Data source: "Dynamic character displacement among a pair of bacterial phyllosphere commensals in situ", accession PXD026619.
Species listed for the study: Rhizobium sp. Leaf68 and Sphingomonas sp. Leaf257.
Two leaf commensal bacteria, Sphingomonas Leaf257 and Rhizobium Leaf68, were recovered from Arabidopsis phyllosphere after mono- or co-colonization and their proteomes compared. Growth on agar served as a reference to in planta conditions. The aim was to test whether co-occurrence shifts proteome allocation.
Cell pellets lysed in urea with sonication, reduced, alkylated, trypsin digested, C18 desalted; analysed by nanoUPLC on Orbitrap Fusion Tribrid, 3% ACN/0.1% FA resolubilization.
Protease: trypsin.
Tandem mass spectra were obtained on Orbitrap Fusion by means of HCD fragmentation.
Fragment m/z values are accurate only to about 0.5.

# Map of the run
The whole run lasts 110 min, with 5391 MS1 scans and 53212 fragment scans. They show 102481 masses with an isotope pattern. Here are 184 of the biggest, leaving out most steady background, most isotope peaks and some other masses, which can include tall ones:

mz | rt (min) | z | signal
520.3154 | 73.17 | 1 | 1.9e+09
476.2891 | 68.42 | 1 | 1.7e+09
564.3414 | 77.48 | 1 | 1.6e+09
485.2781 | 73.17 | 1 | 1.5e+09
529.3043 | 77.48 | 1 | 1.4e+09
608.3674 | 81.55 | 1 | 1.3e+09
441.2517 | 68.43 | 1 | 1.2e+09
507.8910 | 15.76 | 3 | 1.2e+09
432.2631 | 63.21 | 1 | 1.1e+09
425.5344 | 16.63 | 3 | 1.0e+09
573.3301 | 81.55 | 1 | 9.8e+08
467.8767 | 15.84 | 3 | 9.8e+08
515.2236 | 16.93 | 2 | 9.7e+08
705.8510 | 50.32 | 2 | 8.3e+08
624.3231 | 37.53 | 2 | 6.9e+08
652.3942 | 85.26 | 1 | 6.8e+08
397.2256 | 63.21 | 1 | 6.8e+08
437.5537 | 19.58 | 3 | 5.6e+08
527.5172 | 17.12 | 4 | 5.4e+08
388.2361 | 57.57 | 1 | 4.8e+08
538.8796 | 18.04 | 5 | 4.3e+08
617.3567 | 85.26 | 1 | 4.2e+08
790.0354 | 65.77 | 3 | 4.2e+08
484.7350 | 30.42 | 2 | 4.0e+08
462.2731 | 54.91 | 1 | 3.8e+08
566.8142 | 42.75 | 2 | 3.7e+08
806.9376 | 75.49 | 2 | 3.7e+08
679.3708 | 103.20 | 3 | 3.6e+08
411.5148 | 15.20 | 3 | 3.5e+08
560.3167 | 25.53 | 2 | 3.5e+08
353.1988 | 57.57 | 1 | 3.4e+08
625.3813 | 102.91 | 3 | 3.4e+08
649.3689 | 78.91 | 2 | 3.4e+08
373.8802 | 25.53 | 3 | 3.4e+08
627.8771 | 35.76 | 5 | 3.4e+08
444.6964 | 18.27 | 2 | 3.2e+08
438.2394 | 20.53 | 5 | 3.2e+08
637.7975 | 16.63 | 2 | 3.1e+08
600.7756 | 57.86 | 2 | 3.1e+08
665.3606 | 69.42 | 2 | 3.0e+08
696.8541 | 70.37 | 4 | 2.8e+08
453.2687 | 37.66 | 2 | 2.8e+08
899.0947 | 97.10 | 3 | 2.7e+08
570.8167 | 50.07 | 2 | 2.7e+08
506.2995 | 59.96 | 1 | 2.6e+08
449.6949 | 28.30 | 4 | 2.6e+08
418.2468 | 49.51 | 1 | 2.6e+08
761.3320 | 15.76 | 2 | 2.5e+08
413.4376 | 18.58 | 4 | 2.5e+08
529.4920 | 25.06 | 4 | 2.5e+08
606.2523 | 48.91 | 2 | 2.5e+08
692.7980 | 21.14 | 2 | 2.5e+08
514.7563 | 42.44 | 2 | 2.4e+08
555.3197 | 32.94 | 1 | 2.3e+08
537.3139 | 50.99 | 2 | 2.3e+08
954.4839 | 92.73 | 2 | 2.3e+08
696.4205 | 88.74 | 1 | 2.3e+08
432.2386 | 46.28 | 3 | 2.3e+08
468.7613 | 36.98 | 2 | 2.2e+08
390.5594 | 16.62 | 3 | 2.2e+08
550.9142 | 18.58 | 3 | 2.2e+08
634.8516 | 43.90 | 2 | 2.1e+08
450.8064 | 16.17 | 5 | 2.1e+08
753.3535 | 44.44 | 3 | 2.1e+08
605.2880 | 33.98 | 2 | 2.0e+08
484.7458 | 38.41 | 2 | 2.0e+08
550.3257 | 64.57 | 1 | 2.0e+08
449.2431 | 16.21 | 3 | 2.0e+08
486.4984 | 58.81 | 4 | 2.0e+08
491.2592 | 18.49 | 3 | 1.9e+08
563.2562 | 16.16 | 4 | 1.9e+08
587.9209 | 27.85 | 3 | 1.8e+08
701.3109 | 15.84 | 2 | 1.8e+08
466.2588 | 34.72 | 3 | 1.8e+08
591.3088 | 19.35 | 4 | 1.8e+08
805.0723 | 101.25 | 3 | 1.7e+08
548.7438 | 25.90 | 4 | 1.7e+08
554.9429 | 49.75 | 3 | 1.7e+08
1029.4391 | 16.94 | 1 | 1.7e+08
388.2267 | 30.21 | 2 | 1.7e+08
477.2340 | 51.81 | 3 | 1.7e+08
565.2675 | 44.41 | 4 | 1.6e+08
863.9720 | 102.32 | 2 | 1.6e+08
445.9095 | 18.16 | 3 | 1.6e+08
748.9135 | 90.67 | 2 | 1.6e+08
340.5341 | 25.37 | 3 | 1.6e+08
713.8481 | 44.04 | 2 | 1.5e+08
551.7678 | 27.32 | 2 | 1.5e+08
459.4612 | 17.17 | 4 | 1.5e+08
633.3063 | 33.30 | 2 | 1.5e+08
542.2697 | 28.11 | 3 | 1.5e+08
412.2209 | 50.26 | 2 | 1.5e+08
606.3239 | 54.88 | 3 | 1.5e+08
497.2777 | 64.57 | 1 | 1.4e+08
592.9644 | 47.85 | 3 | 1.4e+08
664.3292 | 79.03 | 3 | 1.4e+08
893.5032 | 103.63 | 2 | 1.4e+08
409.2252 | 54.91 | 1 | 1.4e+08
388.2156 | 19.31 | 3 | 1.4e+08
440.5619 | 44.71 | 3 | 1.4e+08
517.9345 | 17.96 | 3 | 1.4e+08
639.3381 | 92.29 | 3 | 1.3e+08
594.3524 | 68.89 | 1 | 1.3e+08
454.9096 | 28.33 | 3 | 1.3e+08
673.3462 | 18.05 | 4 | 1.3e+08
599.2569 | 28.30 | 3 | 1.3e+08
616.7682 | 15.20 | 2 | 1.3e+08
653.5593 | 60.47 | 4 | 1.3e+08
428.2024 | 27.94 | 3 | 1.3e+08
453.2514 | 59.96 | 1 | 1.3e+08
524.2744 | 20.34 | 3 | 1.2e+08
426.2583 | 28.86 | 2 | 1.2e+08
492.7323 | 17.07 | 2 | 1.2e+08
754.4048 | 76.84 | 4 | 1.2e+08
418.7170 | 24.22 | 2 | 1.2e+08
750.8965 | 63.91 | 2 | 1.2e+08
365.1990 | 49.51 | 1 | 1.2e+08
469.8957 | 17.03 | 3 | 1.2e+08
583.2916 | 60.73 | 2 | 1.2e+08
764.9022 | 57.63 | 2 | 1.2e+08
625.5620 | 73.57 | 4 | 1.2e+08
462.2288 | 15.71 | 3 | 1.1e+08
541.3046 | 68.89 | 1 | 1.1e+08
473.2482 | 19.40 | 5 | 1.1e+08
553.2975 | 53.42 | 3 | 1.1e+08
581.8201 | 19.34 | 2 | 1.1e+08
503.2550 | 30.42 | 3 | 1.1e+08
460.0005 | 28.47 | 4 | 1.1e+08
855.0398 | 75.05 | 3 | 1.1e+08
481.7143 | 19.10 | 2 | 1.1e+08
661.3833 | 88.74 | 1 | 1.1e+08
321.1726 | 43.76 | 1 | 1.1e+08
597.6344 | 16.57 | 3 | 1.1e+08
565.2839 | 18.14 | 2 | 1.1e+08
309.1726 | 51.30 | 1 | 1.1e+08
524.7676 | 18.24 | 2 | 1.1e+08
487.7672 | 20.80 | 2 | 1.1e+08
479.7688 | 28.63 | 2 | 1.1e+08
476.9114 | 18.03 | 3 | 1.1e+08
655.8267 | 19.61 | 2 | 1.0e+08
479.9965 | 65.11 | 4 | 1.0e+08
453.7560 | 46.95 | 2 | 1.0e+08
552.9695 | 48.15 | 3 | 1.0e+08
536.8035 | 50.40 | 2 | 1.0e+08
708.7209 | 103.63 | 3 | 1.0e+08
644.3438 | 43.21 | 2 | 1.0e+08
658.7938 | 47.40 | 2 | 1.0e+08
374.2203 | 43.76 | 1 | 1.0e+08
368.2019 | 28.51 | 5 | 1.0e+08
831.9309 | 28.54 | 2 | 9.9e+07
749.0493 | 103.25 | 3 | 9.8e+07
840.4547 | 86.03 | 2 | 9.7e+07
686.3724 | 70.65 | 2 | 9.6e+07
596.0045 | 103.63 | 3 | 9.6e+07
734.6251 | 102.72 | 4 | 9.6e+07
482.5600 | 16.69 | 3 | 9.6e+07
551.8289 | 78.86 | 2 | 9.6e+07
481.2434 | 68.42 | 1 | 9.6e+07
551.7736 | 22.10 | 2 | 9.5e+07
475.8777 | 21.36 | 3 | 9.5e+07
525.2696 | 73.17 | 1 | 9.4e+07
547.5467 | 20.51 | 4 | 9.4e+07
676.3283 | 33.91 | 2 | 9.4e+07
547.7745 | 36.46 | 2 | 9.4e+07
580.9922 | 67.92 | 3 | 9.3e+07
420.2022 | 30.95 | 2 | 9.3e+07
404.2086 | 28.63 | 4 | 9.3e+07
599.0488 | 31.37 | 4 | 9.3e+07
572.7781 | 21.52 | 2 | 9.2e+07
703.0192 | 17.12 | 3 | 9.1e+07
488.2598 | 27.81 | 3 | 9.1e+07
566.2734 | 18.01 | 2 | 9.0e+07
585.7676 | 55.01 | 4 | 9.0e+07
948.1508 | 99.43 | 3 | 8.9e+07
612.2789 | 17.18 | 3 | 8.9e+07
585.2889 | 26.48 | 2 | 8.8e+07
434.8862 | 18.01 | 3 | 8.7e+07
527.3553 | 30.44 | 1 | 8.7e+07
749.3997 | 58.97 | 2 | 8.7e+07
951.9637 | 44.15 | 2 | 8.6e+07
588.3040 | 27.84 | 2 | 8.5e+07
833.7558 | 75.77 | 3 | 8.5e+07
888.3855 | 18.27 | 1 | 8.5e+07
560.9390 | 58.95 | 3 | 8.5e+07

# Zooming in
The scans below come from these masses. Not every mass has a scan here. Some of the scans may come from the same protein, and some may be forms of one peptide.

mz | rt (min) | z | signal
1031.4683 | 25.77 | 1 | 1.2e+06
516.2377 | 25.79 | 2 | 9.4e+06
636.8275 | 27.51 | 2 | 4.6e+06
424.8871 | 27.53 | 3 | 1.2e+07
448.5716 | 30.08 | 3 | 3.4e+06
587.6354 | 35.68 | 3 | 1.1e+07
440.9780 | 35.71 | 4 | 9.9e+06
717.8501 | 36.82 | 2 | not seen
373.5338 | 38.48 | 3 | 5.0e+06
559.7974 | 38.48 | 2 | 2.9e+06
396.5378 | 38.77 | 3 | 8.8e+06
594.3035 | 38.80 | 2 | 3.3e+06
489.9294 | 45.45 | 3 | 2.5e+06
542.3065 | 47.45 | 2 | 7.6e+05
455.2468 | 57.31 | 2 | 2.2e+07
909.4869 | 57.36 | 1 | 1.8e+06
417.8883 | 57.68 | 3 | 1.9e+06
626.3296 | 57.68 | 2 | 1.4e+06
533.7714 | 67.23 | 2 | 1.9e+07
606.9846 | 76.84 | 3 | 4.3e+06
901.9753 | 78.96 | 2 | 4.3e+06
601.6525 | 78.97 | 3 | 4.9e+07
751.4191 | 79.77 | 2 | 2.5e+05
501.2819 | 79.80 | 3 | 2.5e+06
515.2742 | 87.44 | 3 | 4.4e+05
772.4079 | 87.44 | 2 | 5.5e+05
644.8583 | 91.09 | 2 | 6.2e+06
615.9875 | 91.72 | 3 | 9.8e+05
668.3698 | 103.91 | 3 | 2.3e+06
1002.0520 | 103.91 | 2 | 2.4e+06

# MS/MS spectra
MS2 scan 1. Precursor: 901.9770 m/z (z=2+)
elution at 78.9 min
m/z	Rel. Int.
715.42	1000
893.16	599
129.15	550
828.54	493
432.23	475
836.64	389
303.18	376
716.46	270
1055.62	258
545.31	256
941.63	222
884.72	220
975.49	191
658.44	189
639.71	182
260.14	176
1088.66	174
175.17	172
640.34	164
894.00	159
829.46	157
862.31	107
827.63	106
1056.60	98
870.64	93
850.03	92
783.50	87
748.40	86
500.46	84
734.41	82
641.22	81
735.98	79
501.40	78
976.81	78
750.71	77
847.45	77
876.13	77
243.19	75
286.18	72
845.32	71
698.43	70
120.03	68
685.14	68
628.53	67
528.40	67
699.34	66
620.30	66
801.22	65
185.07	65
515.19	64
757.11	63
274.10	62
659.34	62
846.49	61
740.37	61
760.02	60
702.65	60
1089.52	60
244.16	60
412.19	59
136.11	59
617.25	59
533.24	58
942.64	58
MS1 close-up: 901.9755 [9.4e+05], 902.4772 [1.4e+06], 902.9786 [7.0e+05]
Peak assignments: y1 at 175.17, b2-NH3 at 243.19, b2 at 260.14, y2-NH3 at 286.18, y2 at 303.18, y3 or b4 at 432.23, b5-H2O at 515.19, b5 at 533.24, y4 at 545.31, b6 at 620.30, y5-H2O at 640.34, y5-H2O isotope at 641.22, y5 at 658.44, y5 isotope at 659.34, y6-NH3 at 698.43, y6 at 715.42, y6 isotope at 716.46, b7 at 748.40, y15-H2O^2 at 827.63, y7 at 828.54, y7 isotope at 829.46, y15^2 at 836.64, b8-NH3 at 845.32, b8 at 862.31, precursor-H2O^2 at 893.16, y8 at 941.63, y8 isotope at 942.64, b9 at 975.49, y9 at 1055.62, y9 isotope at 1056.60, b10 at 1088.66, b10 isotope at 1089.52
Match: MKGDTSQNLIGLLEQR (prob. 99%)

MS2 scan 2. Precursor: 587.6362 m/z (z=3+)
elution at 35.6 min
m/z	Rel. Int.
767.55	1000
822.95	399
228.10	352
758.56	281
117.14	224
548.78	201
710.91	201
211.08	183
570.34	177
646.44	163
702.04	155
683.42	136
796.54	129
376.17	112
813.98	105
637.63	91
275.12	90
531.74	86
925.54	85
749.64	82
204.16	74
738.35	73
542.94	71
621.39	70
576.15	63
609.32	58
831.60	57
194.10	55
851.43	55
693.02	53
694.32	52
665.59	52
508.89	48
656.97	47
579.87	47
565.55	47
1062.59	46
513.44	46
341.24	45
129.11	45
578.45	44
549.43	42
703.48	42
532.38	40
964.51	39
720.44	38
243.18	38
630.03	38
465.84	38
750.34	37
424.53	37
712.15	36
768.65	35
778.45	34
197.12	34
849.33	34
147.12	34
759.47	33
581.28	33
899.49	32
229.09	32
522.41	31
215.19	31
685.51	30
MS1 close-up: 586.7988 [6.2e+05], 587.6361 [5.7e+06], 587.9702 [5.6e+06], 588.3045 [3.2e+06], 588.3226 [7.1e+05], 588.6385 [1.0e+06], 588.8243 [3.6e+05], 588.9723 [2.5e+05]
Peak assignments: y1-H2O at 129.11, y1 at 147.12, y2 at 204.16, b2-NH3 at 211.08, b2 at 228.10, y3 at 275.12, b3 at 341.24, y4 at 376.17, y5 at 513.44, y10^2 at 531.74, y6 at 570.34, y12^2 at 646.44, y7 at 683.42, y13-H2O^2 at 702.04, y13^2 at 710.91, y14-H2O^2 at 758.56, y14^2 at 767.55, y8-H2O at 778.45, y8 at 796.54, y15^2 at 831.60, y9 at 925.54, y10 at 1062.59
Match: VQLENDHEILGHTAGK (prob. 99%)

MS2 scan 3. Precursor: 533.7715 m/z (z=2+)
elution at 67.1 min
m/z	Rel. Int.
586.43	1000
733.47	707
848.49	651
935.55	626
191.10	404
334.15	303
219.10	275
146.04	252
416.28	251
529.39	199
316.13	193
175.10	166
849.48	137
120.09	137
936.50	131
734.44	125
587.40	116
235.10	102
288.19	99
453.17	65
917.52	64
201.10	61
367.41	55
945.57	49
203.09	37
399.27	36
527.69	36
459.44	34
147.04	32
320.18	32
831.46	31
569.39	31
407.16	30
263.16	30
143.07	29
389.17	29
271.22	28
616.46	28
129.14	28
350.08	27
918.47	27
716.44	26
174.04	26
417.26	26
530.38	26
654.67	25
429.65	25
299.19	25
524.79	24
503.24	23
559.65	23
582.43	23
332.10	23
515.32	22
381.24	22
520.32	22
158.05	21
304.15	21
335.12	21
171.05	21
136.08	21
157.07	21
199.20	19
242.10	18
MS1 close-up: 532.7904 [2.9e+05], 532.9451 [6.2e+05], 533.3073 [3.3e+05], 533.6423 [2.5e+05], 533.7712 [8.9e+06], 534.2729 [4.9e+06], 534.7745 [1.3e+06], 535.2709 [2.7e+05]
Peak assignments: F immonium at 120.09, y1-H2O at 157.07, y1-NH3 at 158.05, y1 at 175.10, a2 at 191.10, b2-H2O at 201.10, b2 at 219.10, y2-NH3 at 271.22, y2 at 288.19, b3-H2O at 316.13, b3 at 334.15, y3-NH3 at 399.27, y3 at 416.28, y3 isotope at 417.26, a4 at 453.17, precursor-H2O^2 at 524.79, y4 at 529.39, y4 isotope at 530.38, y5-NH3 at 569.39, y5 at 586.43, y5 isotope at 587.40, y6-NH3 at 716.44, y6 at 733.47, y6 isotope at 734.44, y7-NH3 at 831.46, y7 at 848.49, y7 isotope at 849.48, y8-H2O at 917.52, y8 at 935.55, y8 isotope at 936.50
Match: MSDFGLQLR (prob. 50%); else MSDFGIQLR (prob. 50%)

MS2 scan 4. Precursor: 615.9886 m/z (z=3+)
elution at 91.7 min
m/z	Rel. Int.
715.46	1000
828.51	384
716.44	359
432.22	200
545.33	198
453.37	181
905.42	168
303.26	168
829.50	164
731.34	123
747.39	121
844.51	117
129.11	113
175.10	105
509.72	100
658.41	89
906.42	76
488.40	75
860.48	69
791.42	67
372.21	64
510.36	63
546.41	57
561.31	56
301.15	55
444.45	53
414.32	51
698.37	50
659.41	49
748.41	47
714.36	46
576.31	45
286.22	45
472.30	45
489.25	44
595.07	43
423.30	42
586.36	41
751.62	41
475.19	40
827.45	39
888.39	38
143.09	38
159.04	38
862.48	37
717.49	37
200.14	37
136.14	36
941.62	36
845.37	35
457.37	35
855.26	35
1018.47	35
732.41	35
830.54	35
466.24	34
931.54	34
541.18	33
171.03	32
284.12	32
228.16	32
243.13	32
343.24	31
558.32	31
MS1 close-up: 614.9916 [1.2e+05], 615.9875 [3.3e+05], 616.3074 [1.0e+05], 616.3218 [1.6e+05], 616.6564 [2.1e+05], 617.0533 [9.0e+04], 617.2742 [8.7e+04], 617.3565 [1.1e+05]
Against scan 1, the neutral mass is about 43.00 Da heavier. The peaks in common include scan 1's y2, y4, y5, y6, y7 and y8. Moved by the same mass: that scan's b5 to 576.31, b7 to 791.42, b8 to 905.42, b9 to 1018.47.
Peak assignments: b1 or y1 at 175.10, y2 at 303.26, y3 at 432.22, b8^2 at 453.37, b4 at 475.19, b9^2 at 509.72, y4 at 545.33, y4 isotope at 546.41, b5 at 576.31, y5 at 658.41, y5 isotope at 659.41, y6 at 715.46, y6 isotope at 716.44, b7 at 791.42, y7 at 828.51, y7 isotope at 829.50, b8-NH3 at 888.39, b8 at 905.42, b8 isotope at 906.42, y8 at 941.62, b9 at 1018.47
Match: (carb)-MKGDTSQNLIGLLEQR (prob. 65%); else another sequence or form (prob. 35%)

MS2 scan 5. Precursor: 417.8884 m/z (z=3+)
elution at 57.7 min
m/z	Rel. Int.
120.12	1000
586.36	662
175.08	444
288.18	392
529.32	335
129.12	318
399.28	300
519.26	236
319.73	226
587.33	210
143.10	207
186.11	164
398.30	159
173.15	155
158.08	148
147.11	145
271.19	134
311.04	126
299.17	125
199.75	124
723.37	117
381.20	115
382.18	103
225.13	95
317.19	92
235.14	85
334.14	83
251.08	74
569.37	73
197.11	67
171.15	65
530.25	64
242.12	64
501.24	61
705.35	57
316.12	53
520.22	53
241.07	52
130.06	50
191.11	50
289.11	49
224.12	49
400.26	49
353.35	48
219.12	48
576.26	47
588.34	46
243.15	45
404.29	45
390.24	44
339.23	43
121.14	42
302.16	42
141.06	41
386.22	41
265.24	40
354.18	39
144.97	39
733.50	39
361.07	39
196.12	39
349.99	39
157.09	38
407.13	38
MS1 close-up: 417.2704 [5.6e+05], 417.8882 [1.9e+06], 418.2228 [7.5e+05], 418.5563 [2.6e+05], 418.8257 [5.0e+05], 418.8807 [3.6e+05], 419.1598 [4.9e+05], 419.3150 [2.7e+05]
Peak assignments: F immonium at 120.12, y1-H2O at 157.09, a2 or y1-NH3 at 158.08, y1 at 175.08, b2 at 186.11, y2-NH3 at 271.19, y2 at 288.18, b3-H2O at 299.17, b3 at 317.19, b6^2 at 334.14, b4-H2O at 386.22, y3-H2O at 398.30, y3-NH3 or y10^3 at 399.28, b4 at 404.29, b5-H2O at 501.24, b5 at 519.26, b5 isotope at 520.22, y4 at 529.32, y5 at 586.36, y5 isotope at 587.33, b7 at 723.37, y6 at 733.50
Match: GKMSDFGLQLR (prob. 50%); else GKMSDFGIQLR (prob. 50%)

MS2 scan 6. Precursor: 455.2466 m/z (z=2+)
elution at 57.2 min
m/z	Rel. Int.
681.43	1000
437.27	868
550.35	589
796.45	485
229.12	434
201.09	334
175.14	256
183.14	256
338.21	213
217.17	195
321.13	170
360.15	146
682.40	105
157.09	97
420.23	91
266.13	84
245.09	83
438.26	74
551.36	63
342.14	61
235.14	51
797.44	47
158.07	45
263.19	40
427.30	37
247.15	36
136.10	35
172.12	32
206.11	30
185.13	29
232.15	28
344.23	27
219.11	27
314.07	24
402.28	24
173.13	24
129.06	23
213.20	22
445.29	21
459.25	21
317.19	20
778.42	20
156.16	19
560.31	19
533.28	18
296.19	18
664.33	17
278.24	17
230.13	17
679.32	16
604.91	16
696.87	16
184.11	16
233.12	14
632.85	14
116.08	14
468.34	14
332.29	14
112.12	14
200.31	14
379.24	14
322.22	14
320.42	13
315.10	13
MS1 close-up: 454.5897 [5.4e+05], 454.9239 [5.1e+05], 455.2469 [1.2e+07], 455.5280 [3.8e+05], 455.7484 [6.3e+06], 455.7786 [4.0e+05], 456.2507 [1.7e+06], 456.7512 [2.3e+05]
Peak assignments: Y immonium at 136.10, y1-H2O at 157.09, y1 at 175.14, a2 at 201.09, b2 at 229.12, y2-NH3 at 321.13, y2 at 338.21, b3-H2O at 342.14, b3 at 360.15, y3-NH3 at 420.23, y3 at 437.27, y3 isotope at 438.26, a4 at 445.29, y4 at 550.35, y4 isotope at 551.36, y5 at 681.43, y5 isotope at 682.40, y6 at 796.45, y6 isotope at 797.44
Match: LDMIVYR (prob. 99%)

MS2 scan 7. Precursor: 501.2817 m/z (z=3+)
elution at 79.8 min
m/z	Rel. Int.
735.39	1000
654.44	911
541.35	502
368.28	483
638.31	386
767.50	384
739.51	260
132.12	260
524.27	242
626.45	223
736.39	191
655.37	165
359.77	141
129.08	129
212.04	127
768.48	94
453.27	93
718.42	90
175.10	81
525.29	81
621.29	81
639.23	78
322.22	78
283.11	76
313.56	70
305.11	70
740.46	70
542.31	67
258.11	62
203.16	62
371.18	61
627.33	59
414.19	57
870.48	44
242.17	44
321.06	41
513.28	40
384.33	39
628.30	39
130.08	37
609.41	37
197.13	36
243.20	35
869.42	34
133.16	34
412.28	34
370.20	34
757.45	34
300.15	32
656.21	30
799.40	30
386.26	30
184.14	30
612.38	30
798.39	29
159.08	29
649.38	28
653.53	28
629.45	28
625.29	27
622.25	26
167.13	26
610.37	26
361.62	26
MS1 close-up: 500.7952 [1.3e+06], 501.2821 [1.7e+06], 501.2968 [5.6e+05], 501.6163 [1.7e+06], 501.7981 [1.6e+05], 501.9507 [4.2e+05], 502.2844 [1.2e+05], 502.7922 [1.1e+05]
Peak assignments: y1 at 175.10, b2-NH3 at 197.13, y2 at 322.22, y6^2 at 368.28, b4 at 412.28, y3 at 453.27, y4 at 524.27, b5 at 541.35, b5 isotope at 542.31, y5-NH3 at 621.29, y5-NH3 isotope at 622.25, a6 at 626.45, y5 at 638.31, y5 isotope at 639.23, b6 at 654.44, b6 isotope at 655.37, y6 at 735.39, y6 isotope at 736.39, a7 at 739.51, b7 at 767.50, b7 isotope at 768.48
Match: GRVVELLPNAMFR (prob. 99%)

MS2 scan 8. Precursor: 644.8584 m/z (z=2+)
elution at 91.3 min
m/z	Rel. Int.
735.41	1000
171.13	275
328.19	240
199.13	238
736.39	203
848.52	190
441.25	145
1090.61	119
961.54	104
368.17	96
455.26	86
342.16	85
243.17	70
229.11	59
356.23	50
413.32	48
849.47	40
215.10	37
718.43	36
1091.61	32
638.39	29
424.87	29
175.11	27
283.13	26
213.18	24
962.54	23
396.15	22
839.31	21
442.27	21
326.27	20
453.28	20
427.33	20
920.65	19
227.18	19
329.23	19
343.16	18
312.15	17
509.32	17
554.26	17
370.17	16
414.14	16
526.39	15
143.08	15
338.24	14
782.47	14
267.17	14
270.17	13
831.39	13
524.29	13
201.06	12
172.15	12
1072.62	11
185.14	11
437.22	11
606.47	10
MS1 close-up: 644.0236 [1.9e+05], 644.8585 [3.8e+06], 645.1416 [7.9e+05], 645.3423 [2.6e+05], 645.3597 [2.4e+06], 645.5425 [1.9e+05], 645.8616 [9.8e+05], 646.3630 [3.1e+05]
Against scan 7, this peptide measures about 213.12 Da lighter. The peaks in common include scan 7's y1, y3, y4, y5, y6 and y6^2. Moved by the same mass: scan 7's b4 to 199.13 (b2 here), b5 to 328.19 (b3 here), b6 to 441.25 (b4 here).
Peak assignments: a2 at 171.13, y1 at 175.11, b2 at 199.13, b3 at 328.19, y6^2 at 368.17, a4 at 413.32, y7^2 at 424.87, b4 at 441.25, b4 isotope at 442.27, y3 at 453.28, y4 at 524.29, y5 at 638.39, y6-NH3 at 718.43, y6 at 735.41, y6 isotope at 736.39, y7 at 848.52, y7 isotope at 849.47, y8 at 961.54, y8 isotope at 962.54, y9 at 1090.61, y9 isotope at 1091.61
Match: VVELLPNAMFR (prob. 99%)

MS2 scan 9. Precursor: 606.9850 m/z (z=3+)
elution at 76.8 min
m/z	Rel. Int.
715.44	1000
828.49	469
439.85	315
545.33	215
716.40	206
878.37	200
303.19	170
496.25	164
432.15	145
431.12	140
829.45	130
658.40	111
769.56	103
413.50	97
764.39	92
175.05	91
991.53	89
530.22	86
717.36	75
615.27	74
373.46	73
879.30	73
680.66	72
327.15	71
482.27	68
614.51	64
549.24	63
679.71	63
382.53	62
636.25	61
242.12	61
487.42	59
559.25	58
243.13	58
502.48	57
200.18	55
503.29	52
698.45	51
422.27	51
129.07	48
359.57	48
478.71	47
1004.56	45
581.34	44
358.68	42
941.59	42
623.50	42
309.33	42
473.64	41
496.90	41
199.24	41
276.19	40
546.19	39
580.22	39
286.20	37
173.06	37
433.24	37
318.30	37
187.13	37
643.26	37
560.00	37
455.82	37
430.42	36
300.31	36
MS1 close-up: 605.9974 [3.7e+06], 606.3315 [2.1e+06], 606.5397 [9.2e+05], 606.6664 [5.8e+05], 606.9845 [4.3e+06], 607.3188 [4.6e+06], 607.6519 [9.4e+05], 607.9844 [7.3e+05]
Compared with scan 1, the neutral mass is about 15.99 Da heavier. The peaks in common include that scan's y1, y2, y4, y5, y6, y7 and y8. Shifted by that mass: that scan's b2 to 276.19, b5 to 549.24, b6 to 636.25, b7 to 764.39, b8 to 878.37.
Peak assignments: y1 at 175.05, b2 at 276.19, y2-NH3 at 286.20, y2 at 303.19, y3 at 432.15, y3 isotope at 433.24, b8^2 at 439.85, b9^2 at 496.25, y4 at 545.33, y4 isotope at 546.19, b5 at 549.24, b11^2 at 581.34, b6 at 636.25, y5 at 658.40, y6 at 715.44, y6 isotope at 716.40, b7 at 764.39, y7 at 828.49, y7 isotope at 829.45, b8 at 878.37, b8 isotope at 879.30, y8 at 941.59, b9 at 991.53
Match: M(ox)KGDTSQNLIGLLEQR (prob. 99%)

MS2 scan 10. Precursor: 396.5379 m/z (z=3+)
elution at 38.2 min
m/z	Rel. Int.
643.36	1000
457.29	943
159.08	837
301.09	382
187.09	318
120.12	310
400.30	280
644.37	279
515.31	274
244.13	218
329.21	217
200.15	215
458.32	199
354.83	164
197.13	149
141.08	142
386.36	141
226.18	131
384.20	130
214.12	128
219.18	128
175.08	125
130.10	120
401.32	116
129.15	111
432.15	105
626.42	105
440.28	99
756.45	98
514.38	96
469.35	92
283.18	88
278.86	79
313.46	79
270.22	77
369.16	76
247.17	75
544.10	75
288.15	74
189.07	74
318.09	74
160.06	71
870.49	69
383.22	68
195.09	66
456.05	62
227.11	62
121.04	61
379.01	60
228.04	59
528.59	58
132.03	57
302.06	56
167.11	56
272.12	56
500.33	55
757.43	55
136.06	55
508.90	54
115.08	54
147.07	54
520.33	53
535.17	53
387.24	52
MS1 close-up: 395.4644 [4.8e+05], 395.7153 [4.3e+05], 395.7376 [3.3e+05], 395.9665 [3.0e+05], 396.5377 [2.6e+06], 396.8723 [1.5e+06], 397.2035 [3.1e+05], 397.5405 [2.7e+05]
Peak assignments: y1-H2O at 129.15, y1-NH3 at 130.10, y1 at 147.07, W immonium at 159.08, b2 at 189.07, y2-H2O at 226.18, y2 at 244.13, b3 at 318.09, y6^2 at 379.01, y3-NH3 at 383.22, y3 at 400.30, b4 at 432.15, y4-NH3 at 440.28, y4 at 457.29, y4 isotope at 458.32, y8^2 at 500.33, y5 at 643.36, y5 isotope at 644.37, y6 at 756.45, y6 isotope at 757.43, y7 at 870.49
Match: MGENIWGRPK (prob. 99%)

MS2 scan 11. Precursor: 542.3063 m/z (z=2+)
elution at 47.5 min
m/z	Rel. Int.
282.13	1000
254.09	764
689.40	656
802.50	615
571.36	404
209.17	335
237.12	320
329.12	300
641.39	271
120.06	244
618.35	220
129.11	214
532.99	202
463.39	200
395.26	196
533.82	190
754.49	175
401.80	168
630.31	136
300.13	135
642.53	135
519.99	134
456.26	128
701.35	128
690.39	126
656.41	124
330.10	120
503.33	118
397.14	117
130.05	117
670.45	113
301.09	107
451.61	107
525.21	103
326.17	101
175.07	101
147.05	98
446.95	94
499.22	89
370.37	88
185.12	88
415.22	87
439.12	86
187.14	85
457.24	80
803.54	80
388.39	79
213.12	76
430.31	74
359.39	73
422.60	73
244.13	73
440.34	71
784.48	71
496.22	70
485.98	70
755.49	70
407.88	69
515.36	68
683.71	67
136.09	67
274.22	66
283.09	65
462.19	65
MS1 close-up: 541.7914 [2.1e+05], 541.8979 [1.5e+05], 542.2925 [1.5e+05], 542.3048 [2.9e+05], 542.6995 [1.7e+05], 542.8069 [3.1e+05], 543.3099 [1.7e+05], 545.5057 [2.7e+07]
Peak assignments: y1-H2O at 129.11, y1 at 147.05, y2 at 244.13, y3-NH3 at 326.17, b3 at 329.12, y4 at 456.26, b5-NH3 at 496.22, y5 at 571.36
Match: NVDLADLVPK (prob. 85%); else another sequence or form (prob. 15%)

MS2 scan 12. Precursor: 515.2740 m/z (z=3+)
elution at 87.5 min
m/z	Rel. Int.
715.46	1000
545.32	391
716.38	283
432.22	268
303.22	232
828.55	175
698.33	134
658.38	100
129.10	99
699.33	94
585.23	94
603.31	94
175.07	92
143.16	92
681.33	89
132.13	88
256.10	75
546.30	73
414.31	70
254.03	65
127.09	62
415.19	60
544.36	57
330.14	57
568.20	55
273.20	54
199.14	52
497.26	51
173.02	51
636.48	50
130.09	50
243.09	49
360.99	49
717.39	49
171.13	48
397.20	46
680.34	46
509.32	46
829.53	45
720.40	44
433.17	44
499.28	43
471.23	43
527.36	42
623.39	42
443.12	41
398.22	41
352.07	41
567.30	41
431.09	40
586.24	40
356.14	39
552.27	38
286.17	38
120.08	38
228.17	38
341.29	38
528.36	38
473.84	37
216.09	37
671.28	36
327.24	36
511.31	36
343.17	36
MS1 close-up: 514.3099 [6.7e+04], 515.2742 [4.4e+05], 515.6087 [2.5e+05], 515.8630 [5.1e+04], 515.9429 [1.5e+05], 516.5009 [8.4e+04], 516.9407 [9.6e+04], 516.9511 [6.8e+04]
Against scan 1, this peptide measures about 259.14 Da lighter. Recurring here: that scan's y1, y2, y4, y5, y6 and y7. Shifted by that mass: that scan's b8 to 603.31 (b6 here).
Peak assignments: b2 at 173.02, y1 at 175.07, b3-H2O at 256.10, y2-NH3 at 286.17, y2 at 303.22, b4-H2O at 343.17, y3 at 432.22, y3 isotope at 433.17, y4-H2O at 527.36, y4 at 545.32, y4 isotope at 546.30, b6-H2O at 585.23, b6 at 603.31, y5 at 658.38, b7-H2O or y6-NH3 at 698.33, y6 at 715.46, y7 at 828.55
Match: GDTSQNLIGLLEQR (prob. 99%)

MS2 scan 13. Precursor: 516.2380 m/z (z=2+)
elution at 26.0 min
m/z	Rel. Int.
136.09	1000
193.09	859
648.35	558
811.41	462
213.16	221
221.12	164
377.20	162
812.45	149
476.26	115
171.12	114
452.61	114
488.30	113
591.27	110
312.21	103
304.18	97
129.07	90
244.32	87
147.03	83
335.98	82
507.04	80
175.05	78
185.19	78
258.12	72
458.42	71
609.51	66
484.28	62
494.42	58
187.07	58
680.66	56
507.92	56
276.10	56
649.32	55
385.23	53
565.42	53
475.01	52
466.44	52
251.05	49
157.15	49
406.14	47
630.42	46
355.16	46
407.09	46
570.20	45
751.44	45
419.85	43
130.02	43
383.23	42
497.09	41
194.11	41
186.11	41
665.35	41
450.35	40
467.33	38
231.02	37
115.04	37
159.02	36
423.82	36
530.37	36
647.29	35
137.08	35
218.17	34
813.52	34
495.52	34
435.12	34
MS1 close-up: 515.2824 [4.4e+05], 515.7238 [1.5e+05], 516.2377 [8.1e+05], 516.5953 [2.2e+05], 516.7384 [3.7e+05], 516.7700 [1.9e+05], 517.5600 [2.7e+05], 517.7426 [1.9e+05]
Peak assignments: y1-H2O at 129.07, Y immonium at 136.09, y1 at 147.03, a2 at 193.09, b2 at 221.12, y2-H2O at 258.12, y2 at 276.10, y3 at 377.20, y4 at 476.26, y5 at 591.27, y6 at 648.35, y6 isotope at 649.32, y7 at 811.41, y7 isotope at 812.45
Match: GYYGDVTEK (prob. 99%)

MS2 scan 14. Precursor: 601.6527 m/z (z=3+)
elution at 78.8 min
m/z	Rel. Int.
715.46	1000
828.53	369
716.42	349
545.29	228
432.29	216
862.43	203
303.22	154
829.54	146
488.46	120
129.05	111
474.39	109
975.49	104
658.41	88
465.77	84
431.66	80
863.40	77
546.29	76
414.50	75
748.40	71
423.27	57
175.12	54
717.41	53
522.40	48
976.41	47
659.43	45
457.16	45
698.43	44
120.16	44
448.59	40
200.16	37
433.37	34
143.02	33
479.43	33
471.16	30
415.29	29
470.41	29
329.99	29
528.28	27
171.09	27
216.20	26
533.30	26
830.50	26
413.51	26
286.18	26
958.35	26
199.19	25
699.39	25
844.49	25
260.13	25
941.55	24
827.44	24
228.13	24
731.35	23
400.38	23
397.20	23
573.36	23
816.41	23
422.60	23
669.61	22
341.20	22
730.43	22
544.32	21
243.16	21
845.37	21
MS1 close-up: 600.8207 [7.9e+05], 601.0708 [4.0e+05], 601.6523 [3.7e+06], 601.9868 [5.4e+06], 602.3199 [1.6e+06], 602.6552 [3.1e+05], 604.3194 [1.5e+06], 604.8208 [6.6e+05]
Same neutral mass as scan 1, in a different charge state and at about the same time. The peaks in common include that scan's b9, y1, y2, y4, y5, y6, y7 and y8.
Peak assignments: y1 at 175.12, b2-NH3 at 243.16, b2 at 260.13, y2-NH3 at 286.18, y2 at 303.22, b8^2 at 431.66, y3 at 432.29, y3 isotope at 433.37, b9^2 at 488.46, b5 at 533.30, y4 at 545.29, y4 isotope at 546.29, b11^2 at 573.36, y5 at 658.41, y5 isotope at 659.43, y6-NH3 at 698.43, y6-NH3 isotope at 699.39, y6 at 715.46, y6 isotope at 716.42, b7-NH3 at 731.35, b7 at 748.40, y7 at 828.53, y7 isotope at 829.54, b8 at 862.43, b8 isotope at 863.40, y8 at 941.55, b9 at 975.49, b9 isotope at 976.41
Match: MKGDTSQNLIGLLEQR (prob. 99%)

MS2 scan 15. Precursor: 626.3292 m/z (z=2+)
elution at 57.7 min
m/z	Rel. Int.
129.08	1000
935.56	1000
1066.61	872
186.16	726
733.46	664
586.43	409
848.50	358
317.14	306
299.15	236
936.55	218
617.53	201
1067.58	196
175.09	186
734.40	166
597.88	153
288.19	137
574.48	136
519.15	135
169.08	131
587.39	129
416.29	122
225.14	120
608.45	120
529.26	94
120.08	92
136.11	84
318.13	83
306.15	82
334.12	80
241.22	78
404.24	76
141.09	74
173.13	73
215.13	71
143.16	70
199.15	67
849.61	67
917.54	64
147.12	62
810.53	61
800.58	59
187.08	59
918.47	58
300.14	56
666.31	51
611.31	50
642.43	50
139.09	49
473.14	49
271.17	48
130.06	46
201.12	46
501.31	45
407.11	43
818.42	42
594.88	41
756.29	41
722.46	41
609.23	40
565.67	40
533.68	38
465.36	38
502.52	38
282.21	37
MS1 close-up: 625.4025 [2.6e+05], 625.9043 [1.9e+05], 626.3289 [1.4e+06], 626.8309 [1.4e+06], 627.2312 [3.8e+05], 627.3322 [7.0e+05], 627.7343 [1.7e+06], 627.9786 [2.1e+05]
Peak assignments: F immonium at 120.08, b2-NH3 at 169.08, y1 at 175.09, b2 at 186.16, y2-NH3 at 271.17, y2 at 288.19, b3-H2O at 299.15, b3 at 317.14, b4 at 404.24, y3 at 416.29, b5-H2O at 501.31, b5 at 519.15, y4 at 529.26, y5 at 586.43, y5 isotope at 587.39, y10^2 at 597.88, precursor-H2O^2 at 617.53, b6 at 666.31, y6 at 733.46, y6 isotope at 734.40, b8-H2O at 818.42, y7 at 848.50, y7 isotope at 849.61, y8-H2O at 917.54, y8 at 935.56, y8 isotope at 936.55, y9 at 1066.61, y9 isotope at 1067.58
Match: GKMSDFGLQLR (prob. 50%); else GKMSDFGIQLR (prob. 50%)

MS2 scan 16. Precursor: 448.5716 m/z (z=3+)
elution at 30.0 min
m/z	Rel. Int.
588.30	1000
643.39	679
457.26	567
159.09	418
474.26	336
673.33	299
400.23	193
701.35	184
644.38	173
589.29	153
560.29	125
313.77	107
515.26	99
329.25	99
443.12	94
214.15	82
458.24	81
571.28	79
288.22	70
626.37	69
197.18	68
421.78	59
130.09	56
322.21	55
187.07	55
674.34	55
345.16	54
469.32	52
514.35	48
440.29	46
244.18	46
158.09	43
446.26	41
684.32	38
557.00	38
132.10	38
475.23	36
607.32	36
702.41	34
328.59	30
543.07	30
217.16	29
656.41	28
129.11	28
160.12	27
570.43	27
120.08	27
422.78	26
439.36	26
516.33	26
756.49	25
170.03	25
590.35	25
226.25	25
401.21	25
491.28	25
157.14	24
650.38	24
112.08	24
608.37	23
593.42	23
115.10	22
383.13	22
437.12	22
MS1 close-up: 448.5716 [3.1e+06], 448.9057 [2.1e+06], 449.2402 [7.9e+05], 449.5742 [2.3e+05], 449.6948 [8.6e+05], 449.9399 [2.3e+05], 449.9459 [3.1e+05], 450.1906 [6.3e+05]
Compared with scan 10, this peptide measures about 156.10 Da heavier. The peaks in common include that scan's y2, y3, y4, y5 and y6. Shifted by that mass: scan 10's b2 to 345.16 (b3 here), b3 to 474.26 (b4 here), b4 to 588.30 (b5 here).
Peak assignments: y1-NH3 at 130.09, W immonium at 159.09, y2 at 244.18, b2 at 288.22, y5^2 at 322.21, b3 at 345.16, y3 at 400.23, y3 isotope at 401.21, y4-NH3 at 440.29, y4 at 457.26, y4 isotope at 458.24, b4 at 474.26, b4 isotope at 475.23, a5 at 560.29, b5 at 588.30, b5 isotope at 589.29, y5 at 643.39, y5 isotope at 644.38, a6 at 673.33, b6 at 701.35, b6 isotope at 702.41, y6 at 756.49
Match: RMGENIWGRPK (prob. 99%)

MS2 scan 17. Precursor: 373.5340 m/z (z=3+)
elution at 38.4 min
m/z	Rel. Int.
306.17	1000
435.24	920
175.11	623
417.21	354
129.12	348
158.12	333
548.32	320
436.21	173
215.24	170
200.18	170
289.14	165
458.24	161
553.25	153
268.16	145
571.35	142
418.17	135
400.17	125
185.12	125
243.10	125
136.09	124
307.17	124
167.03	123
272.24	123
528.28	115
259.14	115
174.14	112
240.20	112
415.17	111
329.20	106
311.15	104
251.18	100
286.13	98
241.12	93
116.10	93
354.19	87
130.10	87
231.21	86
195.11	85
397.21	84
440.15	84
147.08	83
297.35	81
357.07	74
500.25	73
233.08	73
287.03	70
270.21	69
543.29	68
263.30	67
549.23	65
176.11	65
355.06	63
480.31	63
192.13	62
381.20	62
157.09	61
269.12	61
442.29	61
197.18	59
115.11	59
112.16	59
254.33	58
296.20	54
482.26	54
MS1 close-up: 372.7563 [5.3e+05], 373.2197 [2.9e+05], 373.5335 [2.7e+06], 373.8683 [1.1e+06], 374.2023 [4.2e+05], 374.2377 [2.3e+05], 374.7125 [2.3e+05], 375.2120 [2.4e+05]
Peak assignments: y1-H2O at 157.09, y1-NH3 at 158.12, y1 at 175.11, b2 at 200.18, b5^2 at 286.13, y2-NH3 at 289.14, y2 at 306.17, b3-H2O at 311.15, b3 at 329.20, y3-H2O at 417.21, y3 at 435.24, y3 isotope at 436.21, b4 at 458.24, y4 at 548.32, y4 isotope at 549.23, b5 at 571.35
Match: AKEELLEMR (prob. 99%)

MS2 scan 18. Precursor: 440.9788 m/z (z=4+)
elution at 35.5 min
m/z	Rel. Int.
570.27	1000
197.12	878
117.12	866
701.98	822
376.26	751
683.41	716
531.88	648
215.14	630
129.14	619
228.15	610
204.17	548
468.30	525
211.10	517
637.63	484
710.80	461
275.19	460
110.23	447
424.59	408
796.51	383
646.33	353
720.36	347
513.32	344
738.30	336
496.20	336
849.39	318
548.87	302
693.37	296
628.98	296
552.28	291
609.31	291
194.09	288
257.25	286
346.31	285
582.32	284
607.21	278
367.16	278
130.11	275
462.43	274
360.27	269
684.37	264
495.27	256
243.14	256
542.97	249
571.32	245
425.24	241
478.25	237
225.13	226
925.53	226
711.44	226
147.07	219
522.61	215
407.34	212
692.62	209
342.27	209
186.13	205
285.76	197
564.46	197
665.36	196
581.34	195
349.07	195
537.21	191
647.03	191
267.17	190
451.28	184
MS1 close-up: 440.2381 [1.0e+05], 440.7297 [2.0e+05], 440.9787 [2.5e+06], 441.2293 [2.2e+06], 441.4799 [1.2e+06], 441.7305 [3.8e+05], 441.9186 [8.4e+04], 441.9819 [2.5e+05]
The same neutral mass as scan 2, at another charge and at about the same time. The peaks in common include scan 2's y5, y6, y7, y8, y9, y10^2, y12^2 and y13^2.
Peak assignments: H immonium at 110.23, y1-H2O at 129.14, y1 at 147.07, y2-H2O at 186.13, y2 at 204.17, b2-NH3 at 211.10, b2 at 228.15, y5^2 or y3-H2O at 257.25, y3 at 275.19, y6^2 at 285.76, y7^2 at 342.27, y4 at 376.26, y5-H2O at 495.27, y5 at 513.32, y10^2 at 531.88, y6-H2O at 552.28, y6 at 570.27, y6 isotope at 571.32, y12^2 at 646.33, y7-H2O at 665.36, y7 at 683.41, y7 isotope at 684.37, b12^2 at 693.37, y13^2 at 710.80, y8 at 796.51, y9 at 925.53
Match: VQLENDHEILGHTAGK (prob. 99%)

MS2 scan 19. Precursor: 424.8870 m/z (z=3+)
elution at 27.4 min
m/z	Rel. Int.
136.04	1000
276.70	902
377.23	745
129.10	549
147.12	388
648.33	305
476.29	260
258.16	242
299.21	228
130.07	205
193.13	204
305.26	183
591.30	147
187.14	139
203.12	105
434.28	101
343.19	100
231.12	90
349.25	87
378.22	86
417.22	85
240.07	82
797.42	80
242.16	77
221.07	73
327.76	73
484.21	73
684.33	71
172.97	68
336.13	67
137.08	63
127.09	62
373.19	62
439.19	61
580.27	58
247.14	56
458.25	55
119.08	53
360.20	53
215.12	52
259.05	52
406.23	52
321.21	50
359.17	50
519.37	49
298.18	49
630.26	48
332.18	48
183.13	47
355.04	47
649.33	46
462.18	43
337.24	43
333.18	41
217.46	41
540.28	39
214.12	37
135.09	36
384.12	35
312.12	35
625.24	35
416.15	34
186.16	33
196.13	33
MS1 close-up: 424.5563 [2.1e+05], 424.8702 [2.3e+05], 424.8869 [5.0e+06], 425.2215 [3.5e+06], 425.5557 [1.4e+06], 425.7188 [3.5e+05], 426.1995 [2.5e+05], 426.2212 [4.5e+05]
Against scan 13, this peptide measures about 241.18 Da heavier. Recurring here: that scan's y1, y3, y4, y5 and y6.
Peak assignments: y1-H2O at 129.10, Y immonium at 136.04, y1 at 147.12, b2 at 242.16, y2-H2O at 258.16, b3 at 299.21, y3-H2O at 359.17, y3-NH3 at 360.20, y3 at 377.23, y3 isotope at 378.22, y7^2 at 406.23, a4 at 434.28, y4-H2O at 458.25, y4 at 476.29, y10^2 at 580.27, y5 at 591.30, y6 at 648.33, y6 isotope at 649.33, b7 at 797.42
Match: LKGYYGDVTEK (prob. 99%)

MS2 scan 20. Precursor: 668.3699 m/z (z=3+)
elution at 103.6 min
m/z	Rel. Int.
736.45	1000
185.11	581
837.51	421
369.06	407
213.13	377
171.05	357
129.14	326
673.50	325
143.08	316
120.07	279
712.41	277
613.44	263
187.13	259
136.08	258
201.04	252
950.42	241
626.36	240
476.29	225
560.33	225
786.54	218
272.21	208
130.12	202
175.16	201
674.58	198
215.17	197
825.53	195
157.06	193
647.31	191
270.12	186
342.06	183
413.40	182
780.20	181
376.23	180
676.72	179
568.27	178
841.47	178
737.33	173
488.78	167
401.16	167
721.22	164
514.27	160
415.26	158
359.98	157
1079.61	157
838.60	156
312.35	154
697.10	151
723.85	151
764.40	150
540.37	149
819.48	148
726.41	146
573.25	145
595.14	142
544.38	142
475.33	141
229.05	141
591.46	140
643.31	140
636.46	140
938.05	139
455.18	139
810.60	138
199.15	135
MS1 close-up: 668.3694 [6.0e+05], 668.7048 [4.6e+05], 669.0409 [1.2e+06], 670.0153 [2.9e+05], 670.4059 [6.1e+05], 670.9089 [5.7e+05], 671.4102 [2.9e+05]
Peak assignments: y1-H2O at 129.14, Y immonium at 136.08, a2 at 185.11, b2 at 213.13, b3 at 312.35, b4 or y6^2 at 369.06, y4 at 476.29, y9^2 at 540.37, b6 at 613.44, b7 at 712.41, y6 at 736.45, y6 isotope at 737.33, b14^2 at 764.40, y7-H2O at 819.48, b8 at 825.53, y7 at 837.51, y7 isotope at 838.60, y8 at 950.42, y9 at 1079.61
Match: VLVGDEVLVELTPYDLTK (prob. 99%)

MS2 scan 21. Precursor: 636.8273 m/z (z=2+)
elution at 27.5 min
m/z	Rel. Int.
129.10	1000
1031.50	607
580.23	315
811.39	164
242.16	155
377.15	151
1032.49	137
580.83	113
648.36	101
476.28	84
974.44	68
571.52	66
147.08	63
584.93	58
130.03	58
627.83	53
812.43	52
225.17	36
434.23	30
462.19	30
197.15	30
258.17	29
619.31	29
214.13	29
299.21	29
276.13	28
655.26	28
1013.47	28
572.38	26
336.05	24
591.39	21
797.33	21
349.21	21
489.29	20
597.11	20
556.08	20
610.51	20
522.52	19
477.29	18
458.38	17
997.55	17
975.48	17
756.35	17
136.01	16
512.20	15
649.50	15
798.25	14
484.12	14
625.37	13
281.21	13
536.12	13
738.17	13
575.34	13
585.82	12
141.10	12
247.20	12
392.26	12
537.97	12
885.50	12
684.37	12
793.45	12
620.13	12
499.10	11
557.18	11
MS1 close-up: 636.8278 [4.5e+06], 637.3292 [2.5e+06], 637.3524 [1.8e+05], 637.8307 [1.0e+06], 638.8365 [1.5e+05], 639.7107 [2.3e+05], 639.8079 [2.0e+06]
Same neutral mass as scan 19, in a different charge state and at about the same time. Shared peaks include that scan's b3, b7, y1, y3, y4, y5, y6 and y10^2.
Peak assignments: y1-H2O at 129.10, y1 at 147.08, a2 at 214.13, b2-NH3 at 225.17, b2 at 242.16, y2-H2O at 258.17, y2 at 276.13, b3 at 299.21, y3 at 377.15, a4 at 434.23, b4 at 462.19, y4 at 476.28, y4 isotope at 477.29, y10^2 at 580.23, y5 at 591.39, b5 at 625.37, precursor-H2O^2 at 627.83, y6 at 648.36, y6 isotope at 649.50, b7 at 797.33, b7 isotope at 798.25, y7 at 811.39, y7 isotope at 812.43, y8 at 974.44, y8 isotope at 975.48, y9-H2O at 1013.47, y9 at 1031.50, y9 isotope at 1032.49
Match: LKGYYGDVTEK (prob. 99%)

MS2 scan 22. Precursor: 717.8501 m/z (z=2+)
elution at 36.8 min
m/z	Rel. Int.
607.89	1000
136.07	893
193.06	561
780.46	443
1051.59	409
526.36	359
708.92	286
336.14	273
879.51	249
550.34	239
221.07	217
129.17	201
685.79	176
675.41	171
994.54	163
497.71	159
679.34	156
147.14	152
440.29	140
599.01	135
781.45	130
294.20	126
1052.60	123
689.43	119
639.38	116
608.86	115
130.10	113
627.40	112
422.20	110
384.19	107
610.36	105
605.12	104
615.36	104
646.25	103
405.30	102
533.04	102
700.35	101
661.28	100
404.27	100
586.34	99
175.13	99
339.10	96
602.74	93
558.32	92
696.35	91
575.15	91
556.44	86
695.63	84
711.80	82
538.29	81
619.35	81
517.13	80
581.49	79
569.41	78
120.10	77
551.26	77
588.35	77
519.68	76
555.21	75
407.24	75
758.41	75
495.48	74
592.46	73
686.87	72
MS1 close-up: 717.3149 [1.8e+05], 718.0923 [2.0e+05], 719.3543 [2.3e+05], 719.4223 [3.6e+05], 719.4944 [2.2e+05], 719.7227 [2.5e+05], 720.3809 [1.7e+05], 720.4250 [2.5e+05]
Compared with scan 13, this peptide measures about 403.22 Da heavier. Recurring here: scan 13's b2 and y1. Shifted by that mass: scan 13's y2 to 679.34 (y5 here), y3 to 780.46 (y6 here), y4 to 879.51 (y7 here), y5 to 994.54 (y8 here), y6 to 1051.59 (y9 here).
Peak assignments: F immonium at 120.10, y1-H2O at 129.17, Y immonium at 136.07, y1 at 147.14, a2 at 193.06, b2 at 221.07, y2 at 294.20, b3 at 384.19, y3-H2O at 404.27, y3 at 422.20, y7^2 at 440.29, y9^2 at 526.36, b5-H2O at 538.29, y4 at 550.34, y4 isotope at 551.26, y10^2 at 607.89, y5 at 679.34, y11^2 at 689.43, precursor-H2O^2 at 708.92, y6 at 780.46, y6 isotope at 781.45, y7 at 879.51, y8 at 994.54, y9 at 1051.59, y9 isotope at 1052.60
Match: GYYGDVTEKQFK (prob. 99%)

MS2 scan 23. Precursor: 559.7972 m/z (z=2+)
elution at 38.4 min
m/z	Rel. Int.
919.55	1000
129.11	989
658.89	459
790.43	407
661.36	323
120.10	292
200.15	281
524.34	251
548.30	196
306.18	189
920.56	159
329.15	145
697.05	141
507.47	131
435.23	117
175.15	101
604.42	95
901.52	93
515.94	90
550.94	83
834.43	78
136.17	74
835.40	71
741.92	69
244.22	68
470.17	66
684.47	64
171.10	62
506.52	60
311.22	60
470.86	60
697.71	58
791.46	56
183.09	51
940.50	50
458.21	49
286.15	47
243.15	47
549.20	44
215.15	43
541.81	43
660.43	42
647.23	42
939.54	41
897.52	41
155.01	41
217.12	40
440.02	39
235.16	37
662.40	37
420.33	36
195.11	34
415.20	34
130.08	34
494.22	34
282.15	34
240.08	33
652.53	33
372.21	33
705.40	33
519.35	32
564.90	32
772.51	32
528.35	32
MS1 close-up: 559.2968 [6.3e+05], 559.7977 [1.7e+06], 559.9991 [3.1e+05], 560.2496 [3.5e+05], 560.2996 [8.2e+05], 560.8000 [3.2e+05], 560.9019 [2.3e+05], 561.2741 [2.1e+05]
Same neutral mass as scan 17, in a different charge state and at about the same time. The peaks in common include that scan's b2, b3, b4, y1, y2, y3 and y4.
Peak assignments: y1 at 175.15, b2-NH3 at 183.09, b2 at 200.15, y2 at 306.18, b3-H2O at 311.22, b3 at 329.15, y3 at 435.23, b4 at 458.21, y8^2 at 524.34, y4 at 548.30, y4 isotope at 549.20, precursor-H2O^2 at 550.94, y5 at 661.36, y5 isotope at 662.40, b6 at 684.47, y6-H2O at 772.51, y6 at 790.43, y6 isotope at 791.46, y7-H2O at 901.52, y7 at 919.55, y7 isotope at 920.56
Match: AKEELLEMR (prob. 99%)

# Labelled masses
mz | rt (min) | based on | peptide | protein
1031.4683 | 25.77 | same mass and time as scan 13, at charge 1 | GYYGDVTEK | rpsD
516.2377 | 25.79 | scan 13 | GYYGDVTEK | rpsD
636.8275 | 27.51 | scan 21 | LKGYYGDVTEK | rpsD
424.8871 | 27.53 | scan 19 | LKGYYGDVTEK | rpsD
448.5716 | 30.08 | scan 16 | RMGENIWGRPK | rpsD
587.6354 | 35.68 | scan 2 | VQLENDHEILGHTAGK | infA
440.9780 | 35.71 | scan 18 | VQLENDHEILGHTAGK | infA
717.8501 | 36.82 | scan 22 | GYYGDVTEKQFK | rpsD
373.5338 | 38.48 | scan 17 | AKEELLEMR | infA
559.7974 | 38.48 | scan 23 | AKEELLEMR | infA
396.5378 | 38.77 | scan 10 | MGENIWGRPK | rpsD
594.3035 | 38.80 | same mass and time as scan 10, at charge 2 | MGENIWGRPK | rpsD
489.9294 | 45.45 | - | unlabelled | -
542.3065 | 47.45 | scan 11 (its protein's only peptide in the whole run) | NVDLADLVPK | Uncharacterized protein (A0A7W6JS71) (rests on one peptide)
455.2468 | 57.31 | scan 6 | LDMIVYR | rpsD
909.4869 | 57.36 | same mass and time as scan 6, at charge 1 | LDMIVYR | rpsD
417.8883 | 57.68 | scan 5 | GKMSDFGLQLR (I or L uncertain) | rpsD
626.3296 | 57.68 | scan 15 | GKMSDFGLQLR (I or L uncertain) | rpsD
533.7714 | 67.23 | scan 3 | MSDFGLQLR (I or L uncertain) | rpsD
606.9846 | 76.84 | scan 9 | M(ox)KGDTSQNLIGLLEQR | rpsD
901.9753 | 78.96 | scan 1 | MKGDTSQNLIGLLEQR | rpsD
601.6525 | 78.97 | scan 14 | MKGDTSQNLIGLLEQR | rpsD
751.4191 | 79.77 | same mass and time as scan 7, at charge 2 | GRVVELLPNAMFR | infA
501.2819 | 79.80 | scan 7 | GRVVELLPNAMFR | infA
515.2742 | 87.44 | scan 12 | GDTSQNLIGLLEQR | rpsD
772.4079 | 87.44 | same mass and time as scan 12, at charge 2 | GDTSQNLIGLLEQR | rpsD
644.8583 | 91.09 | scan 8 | VVELLPNAMFR | infA
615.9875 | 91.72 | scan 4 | (carb)-MKGDTSQNLIGLLEQR (uncertain) | rpsD, if the peptide is right
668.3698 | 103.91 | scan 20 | VLVGDEVLVELTPYDLTK | infA
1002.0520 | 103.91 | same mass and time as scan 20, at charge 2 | VLVGDEVLVELTPYDLTK | infA

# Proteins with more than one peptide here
- Scans 1, 3, 5, 6, 9, 10, 12, 13, 14, 15, 16, 19, 21 and 22: 10 peptides of 30S ribosomal protein S4 (rpsD, A0ABU5LT24, Sphingomonas sanguinis). These scans cover residues 14-24, 43-53, 58-71 and 80-102 of its 204 residues. Scan 4 may belong here too.
- Scans 2, 7, 8, 17, 18, 20 and 23: 5 peptides of Translation initiation factor IF-1 (infA, A0ABU5LUJ0, Sphingomonas sanguinis). These scans cover residues 2-39 and 47-64 of its 72 residues.